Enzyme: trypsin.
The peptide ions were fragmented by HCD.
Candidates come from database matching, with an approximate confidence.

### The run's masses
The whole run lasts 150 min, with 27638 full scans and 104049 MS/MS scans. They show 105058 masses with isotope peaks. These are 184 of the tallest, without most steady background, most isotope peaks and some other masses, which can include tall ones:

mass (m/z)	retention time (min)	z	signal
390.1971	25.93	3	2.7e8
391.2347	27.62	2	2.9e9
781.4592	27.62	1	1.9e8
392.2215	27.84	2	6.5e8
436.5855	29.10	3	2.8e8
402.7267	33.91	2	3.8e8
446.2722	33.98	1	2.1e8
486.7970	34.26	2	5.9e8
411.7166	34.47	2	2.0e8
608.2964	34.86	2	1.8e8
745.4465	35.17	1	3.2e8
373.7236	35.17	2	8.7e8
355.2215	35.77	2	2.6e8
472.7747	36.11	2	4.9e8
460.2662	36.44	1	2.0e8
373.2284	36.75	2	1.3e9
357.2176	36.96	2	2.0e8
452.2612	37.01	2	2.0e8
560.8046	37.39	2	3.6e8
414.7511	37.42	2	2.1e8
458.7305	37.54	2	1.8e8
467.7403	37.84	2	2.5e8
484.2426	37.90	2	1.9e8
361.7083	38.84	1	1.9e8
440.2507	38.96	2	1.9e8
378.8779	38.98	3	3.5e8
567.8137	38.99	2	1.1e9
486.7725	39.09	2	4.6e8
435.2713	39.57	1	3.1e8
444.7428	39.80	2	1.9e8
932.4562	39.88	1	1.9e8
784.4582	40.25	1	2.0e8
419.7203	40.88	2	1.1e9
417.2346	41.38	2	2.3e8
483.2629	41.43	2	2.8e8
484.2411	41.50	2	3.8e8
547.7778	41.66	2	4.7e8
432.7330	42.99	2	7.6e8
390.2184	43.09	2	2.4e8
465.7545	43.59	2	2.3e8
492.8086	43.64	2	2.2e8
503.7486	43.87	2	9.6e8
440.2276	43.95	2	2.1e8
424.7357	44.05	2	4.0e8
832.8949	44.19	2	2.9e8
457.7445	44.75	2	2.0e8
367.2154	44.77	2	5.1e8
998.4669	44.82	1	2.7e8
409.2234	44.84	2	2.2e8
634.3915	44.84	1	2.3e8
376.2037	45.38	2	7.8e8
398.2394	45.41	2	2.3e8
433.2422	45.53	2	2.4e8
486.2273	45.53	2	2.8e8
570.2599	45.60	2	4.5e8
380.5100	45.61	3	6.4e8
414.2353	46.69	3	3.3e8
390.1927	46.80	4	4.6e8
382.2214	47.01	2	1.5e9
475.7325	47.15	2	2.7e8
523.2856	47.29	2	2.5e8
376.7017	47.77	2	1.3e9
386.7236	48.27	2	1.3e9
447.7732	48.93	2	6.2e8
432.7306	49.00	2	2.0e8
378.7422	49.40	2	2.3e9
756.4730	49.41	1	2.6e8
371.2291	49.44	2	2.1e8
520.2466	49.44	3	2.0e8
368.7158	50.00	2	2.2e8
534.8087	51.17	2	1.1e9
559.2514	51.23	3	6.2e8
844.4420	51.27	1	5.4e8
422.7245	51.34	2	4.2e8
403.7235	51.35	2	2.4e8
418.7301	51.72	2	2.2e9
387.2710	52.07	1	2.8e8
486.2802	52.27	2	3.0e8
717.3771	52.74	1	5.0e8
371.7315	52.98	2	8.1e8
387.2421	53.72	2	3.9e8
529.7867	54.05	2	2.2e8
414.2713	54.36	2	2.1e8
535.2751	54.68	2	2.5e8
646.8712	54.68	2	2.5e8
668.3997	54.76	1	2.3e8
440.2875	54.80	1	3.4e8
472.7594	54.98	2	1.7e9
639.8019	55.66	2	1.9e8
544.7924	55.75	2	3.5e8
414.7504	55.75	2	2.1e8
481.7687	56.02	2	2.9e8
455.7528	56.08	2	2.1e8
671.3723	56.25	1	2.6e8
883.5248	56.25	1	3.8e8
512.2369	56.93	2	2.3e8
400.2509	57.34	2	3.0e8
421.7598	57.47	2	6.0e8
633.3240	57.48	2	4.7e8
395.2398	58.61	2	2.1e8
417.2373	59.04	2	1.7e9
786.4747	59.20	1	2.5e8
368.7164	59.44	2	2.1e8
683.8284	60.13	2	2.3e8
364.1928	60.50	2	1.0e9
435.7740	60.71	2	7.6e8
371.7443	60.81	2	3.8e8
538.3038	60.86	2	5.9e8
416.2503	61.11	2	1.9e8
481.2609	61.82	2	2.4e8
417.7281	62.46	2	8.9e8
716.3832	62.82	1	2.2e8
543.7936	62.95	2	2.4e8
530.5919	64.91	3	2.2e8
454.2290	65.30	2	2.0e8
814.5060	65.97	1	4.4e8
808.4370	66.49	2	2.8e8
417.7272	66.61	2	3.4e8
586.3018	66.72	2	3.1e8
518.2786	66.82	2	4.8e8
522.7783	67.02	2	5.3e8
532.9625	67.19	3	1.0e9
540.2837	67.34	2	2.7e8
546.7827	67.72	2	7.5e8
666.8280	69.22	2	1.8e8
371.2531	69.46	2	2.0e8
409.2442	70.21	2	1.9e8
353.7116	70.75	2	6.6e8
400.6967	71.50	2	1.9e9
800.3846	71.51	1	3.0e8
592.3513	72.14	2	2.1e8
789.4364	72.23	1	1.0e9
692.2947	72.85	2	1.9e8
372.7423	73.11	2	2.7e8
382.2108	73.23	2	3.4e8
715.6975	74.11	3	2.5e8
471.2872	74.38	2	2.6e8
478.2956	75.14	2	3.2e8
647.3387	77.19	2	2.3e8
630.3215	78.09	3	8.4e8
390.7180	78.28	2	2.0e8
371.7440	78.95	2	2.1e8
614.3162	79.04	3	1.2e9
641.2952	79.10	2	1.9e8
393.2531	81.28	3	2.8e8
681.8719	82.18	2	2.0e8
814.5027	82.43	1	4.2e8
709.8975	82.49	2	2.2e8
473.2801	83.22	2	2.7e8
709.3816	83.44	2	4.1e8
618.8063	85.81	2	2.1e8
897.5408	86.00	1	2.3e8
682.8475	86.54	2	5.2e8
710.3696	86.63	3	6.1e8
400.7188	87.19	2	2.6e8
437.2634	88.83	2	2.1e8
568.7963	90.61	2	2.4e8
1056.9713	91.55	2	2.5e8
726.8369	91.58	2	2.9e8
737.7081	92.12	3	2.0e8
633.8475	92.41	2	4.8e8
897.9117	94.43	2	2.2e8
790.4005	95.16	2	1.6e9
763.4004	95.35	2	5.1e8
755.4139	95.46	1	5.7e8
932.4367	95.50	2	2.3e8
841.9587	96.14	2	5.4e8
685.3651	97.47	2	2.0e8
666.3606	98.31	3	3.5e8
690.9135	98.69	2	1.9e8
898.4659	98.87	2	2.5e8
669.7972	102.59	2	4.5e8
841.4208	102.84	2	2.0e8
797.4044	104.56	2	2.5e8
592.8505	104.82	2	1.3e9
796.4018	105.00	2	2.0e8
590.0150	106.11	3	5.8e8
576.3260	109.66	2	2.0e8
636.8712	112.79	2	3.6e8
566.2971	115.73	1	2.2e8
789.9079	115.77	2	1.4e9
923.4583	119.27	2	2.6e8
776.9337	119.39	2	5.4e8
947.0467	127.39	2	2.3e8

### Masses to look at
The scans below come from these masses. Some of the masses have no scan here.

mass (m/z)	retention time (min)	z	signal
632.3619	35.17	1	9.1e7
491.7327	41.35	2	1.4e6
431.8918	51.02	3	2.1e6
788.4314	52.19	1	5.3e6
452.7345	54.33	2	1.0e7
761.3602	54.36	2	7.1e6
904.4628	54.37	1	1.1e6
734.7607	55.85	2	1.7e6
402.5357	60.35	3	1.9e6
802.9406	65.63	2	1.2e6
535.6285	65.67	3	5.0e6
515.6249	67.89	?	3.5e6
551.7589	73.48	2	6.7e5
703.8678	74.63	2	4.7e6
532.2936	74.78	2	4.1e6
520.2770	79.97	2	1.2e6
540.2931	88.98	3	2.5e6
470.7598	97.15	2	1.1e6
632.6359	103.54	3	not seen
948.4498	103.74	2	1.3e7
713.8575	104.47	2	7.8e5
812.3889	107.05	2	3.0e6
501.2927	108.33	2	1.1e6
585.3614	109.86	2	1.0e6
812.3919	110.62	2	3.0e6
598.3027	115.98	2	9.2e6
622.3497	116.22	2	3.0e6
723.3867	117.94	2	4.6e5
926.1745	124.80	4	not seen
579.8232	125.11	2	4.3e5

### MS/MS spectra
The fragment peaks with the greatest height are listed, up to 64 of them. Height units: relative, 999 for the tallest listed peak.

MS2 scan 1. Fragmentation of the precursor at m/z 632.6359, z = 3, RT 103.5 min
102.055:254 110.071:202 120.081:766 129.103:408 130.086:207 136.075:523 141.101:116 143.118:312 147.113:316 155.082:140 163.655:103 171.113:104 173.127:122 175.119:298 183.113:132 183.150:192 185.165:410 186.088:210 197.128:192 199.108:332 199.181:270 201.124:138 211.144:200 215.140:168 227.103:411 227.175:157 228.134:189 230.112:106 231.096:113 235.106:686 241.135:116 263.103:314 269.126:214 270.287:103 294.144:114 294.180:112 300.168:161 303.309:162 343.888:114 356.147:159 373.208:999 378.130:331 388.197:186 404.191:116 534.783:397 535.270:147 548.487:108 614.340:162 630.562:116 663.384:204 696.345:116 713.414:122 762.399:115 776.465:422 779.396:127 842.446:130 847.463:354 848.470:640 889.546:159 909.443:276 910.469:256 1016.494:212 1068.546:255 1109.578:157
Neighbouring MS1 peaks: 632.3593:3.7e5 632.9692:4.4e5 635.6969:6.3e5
Best hit: DFDYSVTPEEGALVPEK, probability 0.90
Annotation: 102.055 -> immonium E, 120.081 -> immonium F, 129.103 -> y1-H2O+, 130.086 -> y1-NH3+, 136.075 -> immonium Y, 147.113 -> y1+, 235.106 -> a2+, 263.103 -> b2+, 356.147 -> int(PEE), 373.208 -> y3+, 378.130 -> b3+, 534.783 -> y10++, 713.414 -> y7+, 1068.546 -> y10+

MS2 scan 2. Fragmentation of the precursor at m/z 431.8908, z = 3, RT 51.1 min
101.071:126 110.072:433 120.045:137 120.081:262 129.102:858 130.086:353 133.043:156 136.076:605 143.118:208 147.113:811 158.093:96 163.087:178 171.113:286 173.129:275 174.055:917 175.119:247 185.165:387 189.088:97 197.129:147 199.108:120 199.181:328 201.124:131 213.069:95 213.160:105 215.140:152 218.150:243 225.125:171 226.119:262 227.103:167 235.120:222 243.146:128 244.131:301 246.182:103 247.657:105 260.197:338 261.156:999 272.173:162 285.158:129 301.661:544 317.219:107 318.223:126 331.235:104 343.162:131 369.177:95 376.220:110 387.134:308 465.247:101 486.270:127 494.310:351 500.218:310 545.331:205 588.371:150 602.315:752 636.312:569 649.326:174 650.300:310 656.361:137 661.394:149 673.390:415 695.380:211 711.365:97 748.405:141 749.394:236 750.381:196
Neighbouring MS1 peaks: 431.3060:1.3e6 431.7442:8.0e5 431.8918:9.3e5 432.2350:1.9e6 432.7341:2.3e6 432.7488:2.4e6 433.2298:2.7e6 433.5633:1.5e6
Best hit: C(cam)PELVSNPHLK, probability 0.99
Annotation: 110.072 -> immonium H, 129.102 -> y1-H2O+, 130.086 -> y1-NH3+, 133.043 -> a1+, 147.113 -> y1+, 247.657 -> y4++, 260.197 -> y2+, 387.134 -> b3+, 494.310 -> y4+, 500.218 -> b4+, 695.380 -> y6+

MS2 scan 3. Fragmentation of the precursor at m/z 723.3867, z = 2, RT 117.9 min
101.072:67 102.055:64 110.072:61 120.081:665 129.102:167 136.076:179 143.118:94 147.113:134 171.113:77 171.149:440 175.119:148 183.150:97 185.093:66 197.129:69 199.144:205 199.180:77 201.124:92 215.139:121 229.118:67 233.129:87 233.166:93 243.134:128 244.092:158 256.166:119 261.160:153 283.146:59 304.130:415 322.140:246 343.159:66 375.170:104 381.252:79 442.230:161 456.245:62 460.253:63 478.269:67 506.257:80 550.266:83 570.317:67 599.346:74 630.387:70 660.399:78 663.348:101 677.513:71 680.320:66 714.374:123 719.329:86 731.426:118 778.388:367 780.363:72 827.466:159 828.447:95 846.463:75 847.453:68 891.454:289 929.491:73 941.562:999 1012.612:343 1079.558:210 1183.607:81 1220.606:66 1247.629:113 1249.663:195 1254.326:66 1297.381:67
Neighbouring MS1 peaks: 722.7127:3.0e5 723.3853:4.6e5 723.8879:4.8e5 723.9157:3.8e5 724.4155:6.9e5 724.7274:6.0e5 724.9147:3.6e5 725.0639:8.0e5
Best hit: VVNEIIDILM(ox)DR, probability 0.99
Annotation: 102.055 -> immonium E, 171.149 -> a2+, 175.119 -> y1+, 199.144 -> b2+, 343.159 -> int(VNE), 442.230 -> b4+, 456.245 -> int(VNEI), 550.266 -> y4+, 663.348 -> y5+, 714.374 -> y6-CH4SO+, 827.466 -> y7-CH4SO+, 891.454 -> y7+, 1247.629 -> y10+

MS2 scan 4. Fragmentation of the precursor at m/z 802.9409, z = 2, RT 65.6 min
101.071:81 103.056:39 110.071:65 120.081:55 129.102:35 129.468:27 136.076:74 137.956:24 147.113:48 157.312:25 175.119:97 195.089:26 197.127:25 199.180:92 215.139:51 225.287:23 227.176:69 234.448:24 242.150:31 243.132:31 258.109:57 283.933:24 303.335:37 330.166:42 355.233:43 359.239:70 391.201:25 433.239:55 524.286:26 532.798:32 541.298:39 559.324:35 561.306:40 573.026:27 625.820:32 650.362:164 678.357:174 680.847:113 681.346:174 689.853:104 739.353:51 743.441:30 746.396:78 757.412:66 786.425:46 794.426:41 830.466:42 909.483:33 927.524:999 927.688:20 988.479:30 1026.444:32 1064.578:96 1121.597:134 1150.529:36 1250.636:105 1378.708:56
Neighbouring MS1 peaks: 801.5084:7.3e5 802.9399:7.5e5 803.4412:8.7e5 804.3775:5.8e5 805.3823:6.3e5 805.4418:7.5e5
Best hit: IIQEGHPSALAEAIR, probability 0.99
Annotation: 101.071 -> immonium Q, 110.071 -> immonium H, 175.119 -> y1+, 195.089 -> int(GH), 199.180 -> a2+, 227.176 -> b2+, 242.150 -> int(IQ), 258.109 -> int(QE), 355.233 -> b3+, 359.239 -> y3+, 524.286 -> y10-NH3++, 532.798 -> y10++, 541.298 -> b5+, 559.324 -> y5+, 561.306 -> y11++, 625.820 -> y12++, 650.362 -> a6+, 678.357 -> b6+, 680.847 -> y13-H2O++, 681.346 -> y13-NH3++, 689.853 -> y13++, 743.441 -> y7+, 746.396 -> y14++, 794.426 -> precursor-NH3++, 830.466 -> y8+, 927.524 -> y9+, 1064.578 -> y10+, 1121.597 -> y11+, 1250.636 -> y12+, 1378.708 -> y13+

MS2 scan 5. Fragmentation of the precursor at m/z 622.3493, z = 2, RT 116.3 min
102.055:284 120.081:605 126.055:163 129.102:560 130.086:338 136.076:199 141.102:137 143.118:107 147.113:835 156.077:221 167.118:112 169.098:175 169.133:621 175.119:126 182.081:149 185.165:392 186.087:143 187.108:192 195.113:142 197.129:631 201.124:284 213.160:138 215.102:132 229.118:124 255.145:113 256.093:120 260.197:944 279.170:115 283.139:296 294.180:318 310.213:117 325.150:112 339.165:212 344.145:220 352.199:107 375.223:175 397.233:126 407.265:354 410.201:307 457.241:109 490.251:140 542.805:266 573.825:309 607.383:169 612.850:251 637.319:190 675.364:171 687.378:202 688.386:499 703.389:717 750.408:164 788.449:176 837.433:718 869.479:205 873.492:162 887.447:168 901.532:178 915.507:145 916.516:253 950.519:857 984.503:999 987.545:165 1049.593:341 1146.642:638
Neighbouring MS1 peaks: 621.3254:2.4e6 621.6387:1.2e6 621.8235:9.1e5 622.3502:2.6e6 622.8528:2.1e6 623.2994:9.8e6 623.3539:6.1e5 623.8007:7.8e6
Best hit: PPVISLFDDLK, probability 0.99
Annotation: 120.081 -> immonium F, 129.102 -> y1-H2O+, 130.086 -> y1-NH3+, 147.113 -> y1+, 167.118 -> a2+, 169.133 -> int(PV-CO), 185.165 -> int(VI-CO), 195.113 -> b2+, 197.129 -> int(PV), 201.124 -> int(IS), 213.160 -> int(VI), 229.118 -> int(DL), 260.197 -> y2+, 294.180 -> b3+, 310.213 -> int(PVI), 344.145 -> int(DDL), 375.223 -> y3+, 407.265 -> b4+, 490.251 -> y4+, 573.825 -> y10++, 607.383 -> b6+, 637.319 -> y5+, 750.408 -> y6+, 837.433 -> y7+, 869.479 -> b8+, 950.519 -> y8+, 984.503 -> b9+, 1049.593 -> y9+, 1146.642 -> y10+

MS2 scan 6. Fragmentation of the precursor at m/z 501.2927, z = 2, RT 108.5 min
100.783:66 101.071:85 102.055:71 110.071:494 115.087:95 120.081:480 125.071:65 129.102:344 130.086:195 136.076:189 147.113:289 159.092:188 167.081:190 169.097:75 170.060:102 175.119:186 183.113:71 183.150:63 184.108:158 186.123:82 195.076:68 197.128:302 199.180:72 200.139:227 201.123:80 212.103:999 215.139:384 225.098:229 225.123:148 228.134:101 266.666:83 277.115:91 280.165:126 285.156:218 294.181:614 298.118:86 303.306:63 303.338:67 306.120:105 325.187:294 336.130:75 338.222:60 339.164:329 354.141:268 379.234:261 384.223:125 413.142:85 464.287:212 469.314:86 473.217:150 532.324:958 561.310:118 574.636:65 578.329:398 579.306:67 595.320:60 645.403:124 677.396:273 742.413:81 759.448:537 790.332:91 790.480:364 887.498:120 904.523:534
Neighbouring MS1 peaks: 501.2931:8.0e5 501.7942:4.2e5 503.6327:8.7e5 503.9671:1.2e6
Best hit: PNLVNGIFK, probability 0.99
Annotation: 120.081 -> immonium F, 129.102 -> y1-H2O+, 130.086 -> y1-NH3+, 147.113 -> y1+, 184.108 -> a2+, 195.076 -> b2-NH3+, 212.103 -> b2+, 285.156 -> int(NGI), 294.181 -> y2+, 325.187 -> b3+, 384.223 -> int(LVNG), 464.287 -> y4+, 578.329 -> y5+, 595.320 -> b6+, 677.396 -> y6+, 790.480 -> y7+, 887.498 -> y8-NH3+, 904.523 -> y8+

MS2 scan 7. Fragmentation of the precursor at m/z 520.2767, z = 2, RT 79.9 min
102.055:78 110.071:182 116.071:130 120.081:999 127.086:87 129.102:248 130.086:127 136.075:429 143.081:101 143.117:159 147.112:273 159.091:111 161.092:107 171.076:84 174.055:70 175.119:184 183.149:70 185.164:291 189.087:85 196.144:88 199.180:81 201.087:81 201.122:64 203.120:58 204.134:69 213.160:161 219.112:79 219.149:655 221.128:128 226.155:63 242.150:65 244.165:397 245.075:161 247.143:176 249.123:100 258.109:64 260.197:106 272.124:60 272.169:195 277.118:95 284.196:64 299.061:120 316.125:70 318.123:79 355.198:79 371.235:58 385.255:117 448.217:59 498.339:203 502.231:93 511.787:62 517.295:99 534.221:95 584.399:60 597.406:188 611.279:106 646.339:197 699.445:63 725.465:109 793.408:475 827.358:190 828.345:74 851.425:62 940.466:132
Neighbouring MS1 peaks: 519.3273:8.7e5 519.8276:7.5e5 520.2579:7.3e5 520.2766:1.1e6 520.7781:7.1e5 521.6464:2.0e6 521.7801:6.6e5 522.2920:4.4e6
Best hit: VFFEEQLK, probability 0.99
Annotation: 102.055 -> immonium E, 120.081 -> immonium F, 129.102 -> y1-H2O+, 130.086 -> y1-NH3+, 147.112 -> y1+, 219.149 -> a2+, 247.143 -> b2+, 260.197 -> y2+, 517.295 -> y4+, 534.221 -> int(FEEQ), 646.339 -> y5+, 793.408 -> y6+, 940.466 -> y7+

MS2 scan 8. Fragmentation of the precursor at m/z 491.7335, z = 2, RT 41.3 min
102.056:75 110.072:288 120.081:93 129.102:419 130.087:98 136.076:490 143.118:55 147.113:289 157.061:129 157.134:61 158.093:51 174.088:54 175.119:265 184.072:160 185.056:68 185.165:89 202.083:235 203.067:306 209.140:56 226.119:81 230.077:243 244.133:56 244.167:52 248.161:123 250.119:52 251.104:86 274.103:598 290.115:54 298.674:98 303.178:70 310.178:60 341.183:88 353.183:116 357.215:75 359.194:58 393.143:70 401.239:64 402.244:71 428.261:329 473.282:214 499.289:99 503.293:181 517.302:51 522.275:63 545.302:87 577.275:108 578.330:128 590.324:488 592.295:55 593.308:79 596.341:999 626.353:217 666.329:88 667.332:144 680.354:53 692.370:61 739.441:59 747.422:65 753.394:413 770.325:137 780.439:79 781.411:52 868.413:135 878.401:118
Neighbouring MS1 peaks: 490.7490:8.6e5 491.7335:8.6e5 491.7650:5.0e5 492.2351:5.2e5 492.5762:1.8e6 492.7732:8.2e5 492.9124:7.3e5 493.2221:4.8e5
Best hit: NDYSTNLR, probability 0.99
Annotation: 136.076 -> immonium Y, 158.093 -> y1-NH3+, 175.119 -> y1+, 202.083 -> a2+, 230.077 -> b2+, 393.143 -> b3+, 402.244 -> y3+, 503.293 -> y4+, 590.324 -> y5+, 753.394 -> y6+, 868.413 -> y7+

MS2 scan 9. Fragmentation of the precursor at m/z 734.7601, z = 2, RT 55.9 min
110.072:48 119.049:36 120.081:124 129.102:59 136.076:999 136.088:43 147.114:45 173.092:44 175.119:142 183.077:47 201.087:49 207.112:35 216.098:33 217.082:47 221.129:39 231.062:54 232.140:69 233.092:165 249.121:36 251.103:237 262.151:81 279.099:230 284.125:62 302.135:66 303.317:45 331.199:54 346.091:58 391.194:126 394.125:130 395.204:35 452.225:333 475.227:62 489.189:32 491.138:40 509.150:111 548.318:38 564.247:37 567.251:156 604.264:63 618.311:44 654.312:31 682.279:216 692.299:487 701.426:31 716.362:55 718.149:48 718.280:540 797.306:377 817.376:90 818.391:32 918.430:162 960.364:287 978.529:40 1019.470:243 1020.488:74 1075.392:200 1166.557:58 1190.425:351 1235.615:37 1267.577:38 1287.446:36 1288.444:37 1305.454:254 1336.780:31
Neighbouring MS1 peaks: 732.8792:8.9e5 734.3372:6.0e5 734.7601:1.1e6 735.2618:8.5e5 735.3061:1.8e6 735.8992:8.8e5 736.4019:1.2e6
Best hit: YDDDYDDDGYGR, probability 0.99
Annotation: 136.076 -> immonium Y, 175.119 -> y1+, 231.062 -> int(DD), 232.140 -> y2+, 251.103 -> a2+, 279.099 -> b2+, 346.091 -> int(DDD), 394.125 -> b3+, 395.204 -> y3+, 452.225 -> y4+, 491.138 -> b4-H2O+, 509.150 -> b4+, 567.251 -> y5+, 682.279 -> y6+, 797.306 -> y7+, 960.364 -> y8+, 1075.392 -> y9+, 1190.425 -> y10+, 1287.446 -> y11-H2O+, 1288.444 -> y11-H2O+ M+1, 1305.454 -> y11+

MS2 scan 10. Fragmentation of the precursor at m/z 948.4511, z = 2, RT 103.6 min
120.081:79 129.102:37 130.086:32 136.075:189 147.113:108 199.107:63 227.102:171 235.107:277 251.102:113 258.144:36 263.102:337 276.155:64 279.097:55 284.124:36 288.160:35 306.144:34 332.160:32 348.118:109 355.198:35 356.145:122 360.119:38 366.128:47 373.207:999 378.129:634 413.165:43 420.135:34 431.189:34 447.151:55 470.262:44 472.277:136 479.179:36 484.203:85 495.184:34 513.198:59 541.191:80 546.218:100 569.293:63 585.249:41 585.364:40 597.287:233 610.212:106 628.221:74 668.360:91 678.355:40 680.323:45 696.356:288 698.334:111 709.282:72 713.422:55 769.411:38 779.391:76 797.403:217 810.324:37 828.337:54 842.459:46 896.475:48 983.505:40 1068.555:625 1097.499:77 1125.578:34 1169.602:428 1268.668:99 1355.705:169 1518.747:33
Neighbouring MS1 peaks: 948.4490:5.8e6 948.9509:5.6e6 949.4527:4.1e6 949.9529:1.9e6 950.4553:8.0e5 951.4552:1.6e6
The same neutral mass as scan 1, at another charge and at about the same time. The peaks in common include that scan's b2+, b3+, y1+, y3+, y7+ and y10+.
Best hit: DFDYSVTPEEGALVPEK, probability 0.99
Annotation: 120.081 -> immonium F, 129.102 -> y1-H2O+, 130.086 -> y1-NH3+, 136.075 -> immonium Y, 147.113 -> y1+, 199.107 -> int(TP), 227.102 -> int(PE), 235.107 -> a2+, 251.102 -> int(YS), 258.144 -> y2-H2O+, 263.102 -> b2+, 276.155 -> y2+, 279.097 -> int(DY), 348.118 -> int(DYS-H2O), 355.198 -> y3-H2O+, 356.145 -> int(PEE), 360.119 -> b3-H2O+, 366.128 -> int(DYS), 373.207 -> y3+, 378.129 -> b3+, 413.165 -> int(PEEG), 472.277 -> y4+, 484.203 -> int(PEEGA), 513.198 -> a4+, 541.191 -> b4+, 585.364 -> y5+, 597.287 -> int(PEEGAL), 610.212 -> b5-H2O+, 628.221 -> b5+, 678.355 -> y13++, 709.282 -> b6-H2O+, 713.422 -> y7+, 810.324 -> b7-H2O+, 828.337 -> b7+, 842.459 -> y8+, 1068.555 -> y10+, 1169.602 -> y11+, 1268.668 -> y12+, 1355.705 -> y13+

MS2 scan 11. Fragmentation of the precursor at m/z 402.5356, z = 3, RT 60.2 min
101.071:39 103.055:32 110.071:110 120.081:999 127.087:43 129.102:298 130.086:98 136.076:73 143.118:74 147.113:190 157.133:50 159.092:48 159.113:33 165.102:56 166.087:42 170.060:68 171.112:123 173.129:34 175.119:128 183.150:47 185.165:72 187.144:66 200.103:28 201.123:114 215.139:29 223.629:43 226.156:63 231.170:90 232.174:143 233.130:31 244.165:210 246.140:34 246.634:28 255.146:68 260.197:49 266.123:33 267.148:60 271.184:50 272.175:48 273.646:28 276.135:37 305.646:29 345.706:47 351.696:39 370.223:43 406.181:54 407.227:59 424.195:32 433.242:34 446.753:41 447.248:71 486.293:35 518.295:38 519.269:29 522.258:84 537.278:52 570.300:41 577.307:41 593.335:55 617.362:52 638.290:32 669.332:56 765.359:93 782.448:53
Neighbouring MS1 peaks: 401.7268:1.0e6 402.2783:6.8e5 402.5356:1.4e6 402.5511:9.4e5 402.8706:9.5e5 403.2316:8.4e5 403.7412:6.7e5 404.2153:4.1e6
Best hit: AGHGTLFDYPK, probability 0.99
Annotation: 101.071 -> a2+, 110.071 -> immonium H, 120.081 -> immonium F, 129.102 -> y1-H2O+, 130.086 -> y1-NH3+, 136.076 -> immonium Y, 147.113 -> y1+, 187.144 -> int(TL-CO), 215.139 -> int(TL), 226.156 -> y2-H2O+, 244.165 -> y2+, 266.123 -> b3+, 406.181 -> b5-H2O+, 407.227 -> y3+, 424.195 -> b5+, 519.269 -> b6-H2O+, 522.258 -> y4+, 537.278 -> b6+, 669.332 -> y5+

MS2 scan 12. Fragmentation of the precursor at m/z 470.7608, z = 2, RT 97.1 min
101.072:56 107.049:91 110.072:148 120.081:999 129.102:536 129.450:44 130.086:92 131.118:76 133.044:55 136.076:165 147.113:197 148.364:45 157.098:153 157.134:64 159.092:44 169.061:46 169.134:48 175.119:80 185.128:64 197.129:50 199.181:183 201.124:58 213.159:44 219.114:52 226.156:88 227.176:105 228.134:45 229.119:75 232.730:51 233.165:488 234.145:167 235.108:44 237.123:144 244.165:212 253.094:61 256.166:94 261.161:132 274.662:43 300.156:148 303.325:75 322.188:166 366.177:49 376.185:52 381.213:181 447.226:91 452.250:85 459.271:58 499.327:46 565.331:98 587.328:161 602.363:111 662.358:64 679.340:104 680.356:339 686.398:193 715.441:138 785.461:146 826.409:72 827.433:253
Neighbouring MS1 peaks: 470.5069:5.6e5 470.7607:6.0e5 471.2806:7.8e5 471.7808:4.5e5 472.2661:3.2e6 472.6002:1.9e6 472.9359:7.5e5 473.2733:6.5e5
Best hit: LFDIAFSK, probability 0.99
Annotation: 120.081 -> immonium F, 129.102 -> y1-H2O+, 130.086 -> y1-NH3+, 147.113 -> y1+, 157.134 -> int(IA-CO), 185.128 -> int(IA), 201.124 -> int(DI-CO), 219.114 -> int(AF), 229.119 -> int(DI), 233.165 -> a2+, 234.145 -> y2+, 235.108 -> int(FS), 261.161 -> b2+, 274.662 -> y5-NH3++, 300.156 -> int(DIA), 376.185 -> b3+, 381.213 -> y3+, 447.226 -> int(FDIA), 452.250 -> y4+, 565.331 -> y5+, 662.358 -> y6-H2O+, 680.356 -> y6+, 827.433 -> y7+

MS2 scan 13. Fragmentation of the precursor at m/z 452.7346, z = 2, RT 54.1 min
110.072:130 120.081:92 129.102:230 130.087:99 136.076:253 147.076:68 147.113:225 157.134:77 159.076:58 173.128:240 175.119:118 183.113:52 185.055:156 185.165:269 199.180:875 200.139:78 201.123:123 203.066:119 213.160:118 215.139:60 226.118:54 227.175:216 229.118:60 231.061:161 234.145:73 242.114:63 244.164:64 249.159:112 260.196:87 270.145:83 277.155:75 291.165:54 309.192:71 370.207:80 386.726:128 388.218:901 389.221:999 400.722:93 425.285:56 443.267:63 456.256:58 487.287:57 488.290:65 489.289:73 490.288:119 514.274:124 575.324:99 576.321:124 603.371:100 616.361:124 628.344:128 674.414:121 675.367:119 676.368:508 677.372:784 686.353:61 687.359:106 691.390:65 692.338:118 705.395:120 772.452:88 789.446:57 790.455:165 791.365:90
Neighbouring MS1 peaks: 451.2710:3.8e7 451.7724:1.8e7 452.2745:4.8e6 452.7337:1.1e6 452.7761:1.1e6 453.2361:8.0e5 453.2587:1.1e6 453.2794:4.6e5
Best hit: DDAIETIK, probability 0.90
Annotation: 129.102 -> y1-H2O+, 130.087 -> y1-NH3+, 147.113 -> y1+, 203.066 -> a2+, 231.061 -> b2+, 260.196 -> y2+, 490.288 -> y4+, 603.371 -> y5+, 674.414 -> y6+, 789.446 -> y7+

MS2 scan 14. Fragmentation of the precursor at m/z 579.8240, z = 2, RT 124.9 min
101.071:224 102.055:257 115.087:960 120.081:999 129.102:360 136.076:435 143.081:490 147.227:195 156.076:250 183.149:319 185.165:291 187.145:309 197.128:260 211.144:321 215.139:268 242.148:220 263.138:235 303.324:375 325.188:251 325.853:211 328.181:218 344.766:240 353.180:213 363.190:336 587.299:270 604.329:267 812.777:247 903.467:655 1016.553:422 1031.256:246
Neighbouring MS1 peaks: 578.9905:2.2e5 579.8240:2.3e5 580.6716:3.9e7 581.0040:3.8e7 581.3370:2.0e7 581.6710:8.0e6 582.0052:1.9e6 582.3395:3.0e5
Best hit: unknown

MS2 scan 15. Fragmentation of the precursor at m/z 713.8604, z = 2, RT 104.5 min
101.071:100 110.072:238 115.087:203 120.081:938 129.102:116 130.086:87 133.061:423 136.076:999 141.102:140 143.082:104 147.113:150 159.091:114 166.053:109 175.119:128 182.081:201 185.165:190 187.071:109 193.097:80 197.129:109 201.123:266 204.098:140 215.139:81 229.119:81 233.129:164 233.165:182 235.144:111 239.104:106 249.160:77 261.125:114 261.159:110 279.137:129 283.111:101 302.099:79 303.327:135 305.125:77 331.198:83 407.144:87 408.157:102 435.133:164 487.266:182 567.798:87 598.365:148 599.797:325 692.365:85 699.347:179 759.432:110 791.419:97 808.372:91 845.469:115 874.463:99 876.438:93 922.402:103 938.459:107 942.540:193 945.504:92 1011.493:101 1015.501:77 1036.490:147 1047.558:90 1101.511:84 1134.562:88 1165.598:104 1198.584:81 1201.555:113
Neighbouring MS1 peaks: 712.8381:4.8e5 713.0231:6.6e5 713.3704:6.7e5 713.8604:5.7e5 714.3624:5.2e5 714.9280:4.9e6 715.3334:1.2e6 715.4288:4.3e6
Best hit: DIPYM(ox)VSDVMLK, probability 0.90
Annotation: 129.102 -> y1-H2O+, 130.086 -> y1-NH3+, 136.076 -> immonium Y, 147.113 -> y1+, 201.123 -> a2+, 229.119 -> b2+, 408.157 -> int(PYM(ox)), 567.798 -> y10-CH4SO++, 599.797 -> y10++, 692.365 -> y6+, 938.459 -> y8+, 1198.584 -> y10+

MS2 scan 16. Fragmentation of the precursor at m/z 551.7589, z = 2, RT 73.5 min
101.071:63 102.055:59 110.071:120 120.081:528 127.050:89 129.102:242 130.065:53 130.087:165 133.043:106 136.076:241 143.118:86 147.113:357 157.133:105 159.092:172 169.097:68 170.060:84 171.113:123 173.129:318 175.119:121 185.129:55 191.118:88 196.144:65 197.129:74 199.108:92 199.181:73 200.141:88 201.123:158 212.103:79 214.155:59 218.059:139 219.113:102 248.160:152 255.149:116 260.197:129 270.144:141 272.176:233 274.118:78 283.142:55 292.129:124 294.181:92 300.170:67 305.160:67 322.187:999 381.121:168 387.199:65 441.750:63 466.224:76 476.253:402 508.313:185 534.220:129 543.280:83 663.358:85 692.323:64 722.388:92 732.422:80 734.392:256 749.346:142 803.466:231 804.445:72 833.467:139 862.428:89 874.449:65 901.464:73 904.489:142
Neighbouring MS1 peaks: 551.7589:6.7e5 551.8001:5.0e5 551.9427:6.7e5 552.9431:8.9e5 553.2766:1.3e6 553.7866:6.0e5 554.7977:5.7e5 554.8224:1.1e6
Best hit: C(cam)GYFVPMTK, probability 0.99
Annotation: 120.081 -> immonium F, 129.102 -> y1-H2O+, 130.087 -> y1-NH3+, 133.043 -> a1+, 136.076 -> immonium Y, 147.113 -> y1+, 218.059 -> b2+, 248.160 -> y2+, 381.121 -> b3+, 476.253 -> y4+, 722.388 -> y6+

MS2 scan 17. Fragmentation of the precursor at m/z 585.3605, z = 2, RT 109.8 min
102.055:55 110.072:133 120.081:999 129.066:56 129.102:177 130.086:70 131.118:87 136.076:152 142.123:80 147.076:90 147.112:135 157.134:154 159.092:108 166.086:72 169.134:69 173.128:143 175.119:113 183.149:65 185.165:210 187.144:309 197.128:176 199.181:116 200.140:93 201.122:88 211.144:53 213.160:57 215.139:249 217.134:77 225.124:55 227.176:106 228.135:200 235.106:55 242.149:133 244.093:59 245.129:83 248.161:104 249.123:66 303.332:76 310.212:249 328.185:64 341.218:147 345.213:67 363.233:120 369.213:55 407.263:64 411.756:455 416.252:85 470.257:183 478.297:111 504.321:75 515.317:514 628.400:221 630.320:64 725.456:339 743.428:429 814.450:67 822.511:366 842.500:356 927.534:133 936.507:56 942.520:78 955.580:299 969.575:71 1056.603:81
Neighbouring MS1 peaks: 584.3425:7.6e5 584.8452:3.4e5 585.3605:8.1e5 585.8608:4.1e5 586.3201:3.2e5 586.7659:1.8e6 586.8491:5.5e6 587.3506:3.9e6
Best hit: LTLVDLPGLTK, probability 0.70; alternatively LTLVDLPGITK, probability 0.30
Annotation under the best match: 129.102 -> y1-H2O+, 130.086 -> y1-NH3+, 147.112 -> y1+, 187.144 -> a2+, 197.128 -> b2-H2O+, 215.139 -> b2+, 248.161 -> y2+, 310.212 -> b3-H2O+, 328.185 -> int(LVD), 369.213 -> int(PGLT), 478.297 -> y9++, 515.317 -> y5+, 628.400 -> y6+, 743.428 -> y7+, 842.500 -> y8+, 955.580 -> y9+

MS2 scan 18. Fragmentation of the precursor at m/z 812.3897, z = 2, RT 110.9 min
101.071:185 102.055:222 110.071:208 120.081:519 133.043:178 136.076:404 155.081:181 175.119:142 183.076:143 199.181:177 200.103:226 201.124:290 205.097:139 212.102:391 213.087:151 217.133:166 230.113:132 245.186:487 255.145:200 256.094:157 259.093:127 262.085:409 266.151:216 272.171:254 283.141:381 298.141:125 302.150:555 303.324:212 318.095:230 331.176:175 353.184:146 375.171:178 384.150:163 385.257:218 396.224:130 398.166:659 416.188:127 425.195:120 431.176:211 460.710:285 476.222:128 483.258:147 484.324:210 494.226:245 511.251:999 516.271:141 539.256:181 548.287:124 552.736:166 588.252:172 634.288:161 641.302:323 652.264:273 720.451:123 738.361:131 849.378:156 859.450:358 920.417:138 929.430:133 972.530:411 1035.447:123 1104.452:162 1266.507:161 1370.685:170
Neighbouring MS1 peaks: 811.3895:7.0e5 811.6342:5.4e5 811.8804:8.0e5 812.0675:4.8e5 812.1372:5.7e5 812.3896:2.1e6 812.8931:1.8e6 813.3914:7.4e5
Best hit: NM(ox)ITGTSQADC(cam)AILI, probability 0.90
Annotation: 101.071 -> immonium Q, 133.043 -> immonium C(cam), 245.186 -> y2+, 262.085 -> b2+, 375.171 -> b3+, 476.222 -> b4+, 634.288 -> b6+, 849.378 -> b8+, 920.417 -> b9+, 1035.447 -> b10+, 1266.507 -> b12+

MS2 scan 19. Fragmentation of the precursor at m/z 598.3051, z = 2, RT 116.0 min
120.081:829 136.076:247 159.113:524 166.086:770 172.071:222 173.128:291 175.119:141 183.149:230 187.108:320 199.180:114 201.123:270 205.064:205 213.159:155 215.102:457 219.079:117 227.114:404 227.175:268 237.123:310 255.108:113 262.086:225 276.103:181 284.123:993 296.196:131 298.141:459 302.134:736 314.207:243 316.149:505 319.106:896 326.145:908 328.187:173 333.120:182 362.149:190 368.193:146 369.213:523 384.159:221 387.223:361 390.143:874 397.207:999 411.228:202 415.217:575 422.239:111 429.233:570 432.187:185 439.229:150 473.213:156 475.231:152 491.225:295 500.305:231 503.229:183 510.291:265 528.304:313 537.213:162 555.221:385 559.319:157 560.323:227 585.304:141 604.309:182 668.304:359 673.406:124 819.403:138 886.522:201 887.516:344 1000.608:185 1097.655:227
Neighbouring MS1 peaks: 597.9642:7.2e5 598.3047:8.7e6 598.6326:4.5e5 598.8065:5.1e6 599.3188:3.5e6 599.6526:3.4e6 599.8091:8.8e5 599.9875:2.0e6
Best hit: VDSIIIGGGM(ox)AF, probability 0.99
Annotation: 120.081 -> immonium F, 166.086 -> y1+, 172.071 -> int(GGG), 187.108 -> a2+, 215.102 -> b2+, 237.123 -> y2+, 262.086 -> int(GGM(ox)), 276.103 -> int(GM(ox)A), 284.123 -> b3-H2O+, 296.196 -> int(SII-H2O), 298.141 -> int(DSI-H2O), 302.134 -> b3+, 314.207 -> int(SII), 316.149 -> int(DSI), 319.106 -> int(GGGM(ox)), 333.120 -> int(GGM(ox)A), 384.159 -> y3+, 387.223 -> a4+, 397.207 -> b4-H2O+, 415.217 -> b4+, 429.233 -> int(DSII), 491.225 -> y6-CH4SO+, 500.305 -> a5+, 510.291 -> b5-H2O+, 528.304 -> b5+, 555.221 -> y6+, 604.309 -> y7-CH4SO+, 668.304 -> y7+

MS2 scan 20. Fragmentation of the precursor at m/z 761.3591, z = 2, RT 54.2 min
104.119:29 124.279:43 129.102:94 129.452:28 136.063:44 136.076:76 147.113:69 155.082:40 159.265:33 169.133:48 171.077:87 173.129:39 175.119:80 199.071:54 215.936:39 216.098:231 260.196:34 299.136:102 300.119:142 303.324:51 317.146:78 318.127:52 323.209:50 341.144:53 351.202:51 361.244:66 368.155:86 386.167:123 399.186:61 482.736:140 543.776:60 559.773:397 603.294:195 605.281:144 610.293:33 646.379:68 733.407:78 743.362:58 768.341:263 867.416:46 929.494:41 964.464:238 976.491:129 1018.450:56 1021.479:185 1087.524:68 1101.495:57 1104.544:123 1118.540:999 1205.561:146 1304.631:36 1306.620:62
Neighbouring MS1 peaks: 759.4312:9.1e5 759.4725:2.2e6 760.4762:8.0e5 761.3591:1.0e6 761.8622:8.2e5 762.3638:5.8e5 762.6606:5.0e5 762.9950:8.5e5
Best hit: TNTSPGPVYGNVC(cam)R, probability 0.99
Annotation: 136.076 -> immonium Y, 155.082 -> int(PG), 175.119 -> y1+, 199.071 -> b2-NH3+, 216.098 -> b2+, 299.136 -> b3-H2O+, 300.119 -> b3-NH3+, 317.146 -> b3+, 318.127 -> y2-NH3+, 351.202 -> int(PGPV), 386.167 -> b4-H2O+, 482.736 -> y8++, 559.773 -> y10++, 603.294 -> y11++, 605.281 -> y5+, 768.341 -> y6+, 867.416 -> y7+, 964.464 -> y8+, 1021.479 -> y9+, 1118.540 -> y10+, 1205.561 -> y11+, 1306.620 -> y12+

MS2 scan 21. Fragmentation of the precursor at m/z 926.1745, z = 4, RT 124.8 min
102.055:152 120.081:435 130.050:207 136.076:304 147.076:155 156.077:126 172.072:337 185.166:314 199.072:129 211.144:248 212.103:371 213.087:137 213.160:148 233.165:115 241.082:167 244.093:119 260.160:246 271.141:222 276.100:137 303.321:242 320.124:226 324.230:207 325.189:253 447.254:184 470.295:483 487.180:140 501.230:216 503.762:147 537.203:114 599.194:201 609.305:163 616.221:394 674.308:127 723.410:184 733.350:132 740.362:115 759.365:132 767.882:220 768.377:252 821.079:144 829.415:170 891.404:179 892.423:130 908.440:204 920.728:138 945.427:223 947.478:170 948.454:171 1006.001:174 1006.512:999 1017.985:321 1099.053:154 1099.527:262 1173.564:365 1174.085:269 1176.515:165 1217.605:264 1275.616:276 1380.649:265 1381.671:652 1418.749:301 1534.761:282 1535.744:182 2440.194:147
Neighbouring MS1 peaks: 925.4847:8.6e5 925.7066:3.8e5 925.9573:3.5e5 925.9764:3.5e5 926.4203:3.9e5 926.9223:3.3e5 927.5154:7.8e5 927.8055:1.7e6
Best hit: (ac)-SENNEFQSVTESTTAPTTSNPYGPNPADYLSNVK, probability 0.90
Annotation: 102.055 -> a1+, 120.081 -> immonium F, 130.050 -> b1+, 136.076 -> immonium Y, 241.082 -> b2-H2O+, 447.254 -> y4+, 487.180 -> b4+, 501.230 -> int(PTTSN), 503.762 -> y9++, 599.194 -> b5-NH3+, 609.305 -> y11++, 616.221 -> b5+, 723.410 -> y6+, 759.365 -> y14-NH3++, 767.882 -> y14++, 768.377 -> y14++ M+1, 1006.512 -> y9+, 1017.985 -> y19++, 1217.605 -> y11+, 1534.761 -> y14+

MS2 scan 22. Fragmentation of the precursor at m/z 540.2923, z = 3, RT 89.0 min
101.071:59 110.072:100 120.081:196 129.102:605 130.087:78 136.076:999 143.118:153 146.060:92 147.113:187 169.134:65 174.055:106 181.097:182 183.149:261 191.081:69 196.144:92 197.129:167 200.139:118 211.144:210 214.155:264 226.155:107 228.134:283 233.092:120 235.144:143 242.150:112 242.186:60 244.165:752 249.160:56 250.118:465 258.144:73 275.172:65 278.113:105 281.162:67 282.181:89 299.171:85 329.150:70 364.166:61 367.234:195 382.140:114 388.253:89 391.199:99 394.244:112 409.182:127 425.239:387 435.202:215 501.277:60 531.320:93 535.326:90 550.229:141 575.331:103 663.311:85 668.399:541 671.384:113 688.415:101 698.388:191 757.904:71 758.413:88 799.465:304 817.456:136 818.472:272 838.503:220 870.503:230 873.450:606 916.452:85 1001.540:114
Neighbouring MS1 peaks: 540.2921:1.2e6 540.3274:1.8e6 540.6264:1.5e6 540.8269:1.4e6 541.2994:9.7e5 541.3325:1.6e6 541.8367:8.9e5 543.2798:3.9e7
Best hit: NYLNIKPLLDAGC(cam)K, probability 0.99
Annotation: 129.102 -> y1-H2O+, 130.087 -> y1-NH3+, 136.076 -> immonium Y, 147.113 -> y1+, 250.118 -> a2+, 278.113 -> b2+, 364.166 -> y3+, 391.199 -> b3+, 435.202 -> y4+, 501.277 -> y9++, 535.326 -> b9++, 550.229 -> y5+, 663.311 -> y6+, 671.384 -> y12++, 873.450 -> y8+, 1001.540 -> y9+

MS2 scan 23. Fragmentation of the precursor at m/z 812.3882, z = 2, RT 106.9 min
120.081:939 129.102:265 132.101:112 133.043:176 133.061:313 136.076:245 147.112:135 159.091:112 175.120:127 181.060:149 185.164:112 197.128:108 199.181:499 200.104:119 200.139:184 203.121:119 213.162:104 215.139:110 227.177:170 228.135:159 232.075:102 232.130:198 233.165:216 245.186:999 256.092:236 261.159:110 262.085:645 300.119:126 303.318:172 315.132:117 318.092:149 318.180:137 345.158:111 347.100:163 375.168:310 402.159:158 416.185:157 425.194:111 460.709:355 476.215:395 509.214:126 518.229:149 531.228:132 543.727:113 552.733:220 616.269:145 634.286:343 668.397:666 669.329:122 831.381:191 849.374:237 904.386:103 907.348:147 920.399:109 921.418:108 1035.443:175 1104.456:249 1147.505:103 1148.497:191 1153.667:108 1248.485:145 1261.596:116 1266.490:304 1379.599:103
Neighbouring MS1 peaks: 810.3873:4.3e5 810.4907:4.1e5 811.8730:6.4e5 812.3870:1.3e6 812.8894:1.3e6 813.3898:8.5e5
The same precursor as scan 18, but 4 min earlier. Recurring here: that scan's b3+, b4+, b6+, b8+, b9+, b10+, b12+ and y2+.
Best hit: NM(ox)ITGTSQADC(cam)AILI, probability 0.99
Annotation: 132.101 -> y1+, 133.043 -> immonium C(cam), 227.177 -> y2-H2O+, 245.186 -> y2+, 262.085 -> b2+, 345.158 -> int(C(cam)AI), 347.100 -> int(ADC(cam)), 375.168 -> b3+, 402.159 -> int(SQAD), 476.215 -> b4+, 616.269 -> b6-H2O+, 634.286 -> b6+, 849.374 -> b8+, 920.399 -> b9+, 1035.443 -> b10+, 1248.485 -> b12-H2O+, 1266.490 -> b12+, 1379.599 -> b13+

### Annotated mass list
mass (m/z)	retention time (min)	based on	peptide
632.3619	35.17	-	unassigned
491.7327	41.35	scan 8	NDYSTNLR
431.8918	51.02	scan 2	C(cam)PELVSNPHLK
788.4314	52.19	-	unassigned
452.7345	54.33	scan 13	DDAIETIK
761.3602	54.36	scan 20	TNTSPGPVYGNVC(cam)R
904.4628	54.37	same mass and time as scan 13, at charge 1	DDAIETIK
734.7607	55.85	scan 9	YDDDYDDDGYGR
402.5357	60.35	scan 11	AGHGTLFDYPK
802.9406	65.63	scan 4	IIQEGHPSALAEAIR
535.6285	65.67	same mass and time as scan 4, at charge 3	IIQEGHPSALAEAIR
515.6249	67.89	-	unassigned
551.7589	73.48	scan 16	C(cam)GYFVPMTK
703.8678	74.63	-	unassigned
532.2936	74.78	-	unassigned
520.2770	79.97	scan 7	VFFEEQLK
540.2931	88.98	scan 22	NYLNIKPLLDAGC(cam)K
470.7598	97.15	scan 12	LFDIAFSK
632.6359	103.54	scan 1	DFDYSVTPEEGALVPEK
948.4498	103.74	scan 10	DFDYSVTPEEGALVPEK
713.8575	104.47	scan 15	DIPYM(ox)VSDVMLK
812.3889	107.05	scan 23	NM(ox)ITGTSQADC(cam)AILI
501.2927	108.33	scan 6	PNLVNGIFK
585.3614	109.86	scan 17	LTLVDLPGLTK (I or L uncertain)
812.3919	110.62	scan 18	NM(ox)ITGTSQADC(cam)AILI
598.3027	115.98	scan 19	VDSIIIGGGM(ox)AF
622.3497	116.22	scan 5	PPVISLFDDLK
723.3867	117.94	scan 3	VVNEIIDILM(ox)DR
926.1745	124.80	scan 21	(ac)-SENNEFQSVTESTTAPTTSNPYGPNPADYLSNVK
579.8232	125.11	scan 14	unassigned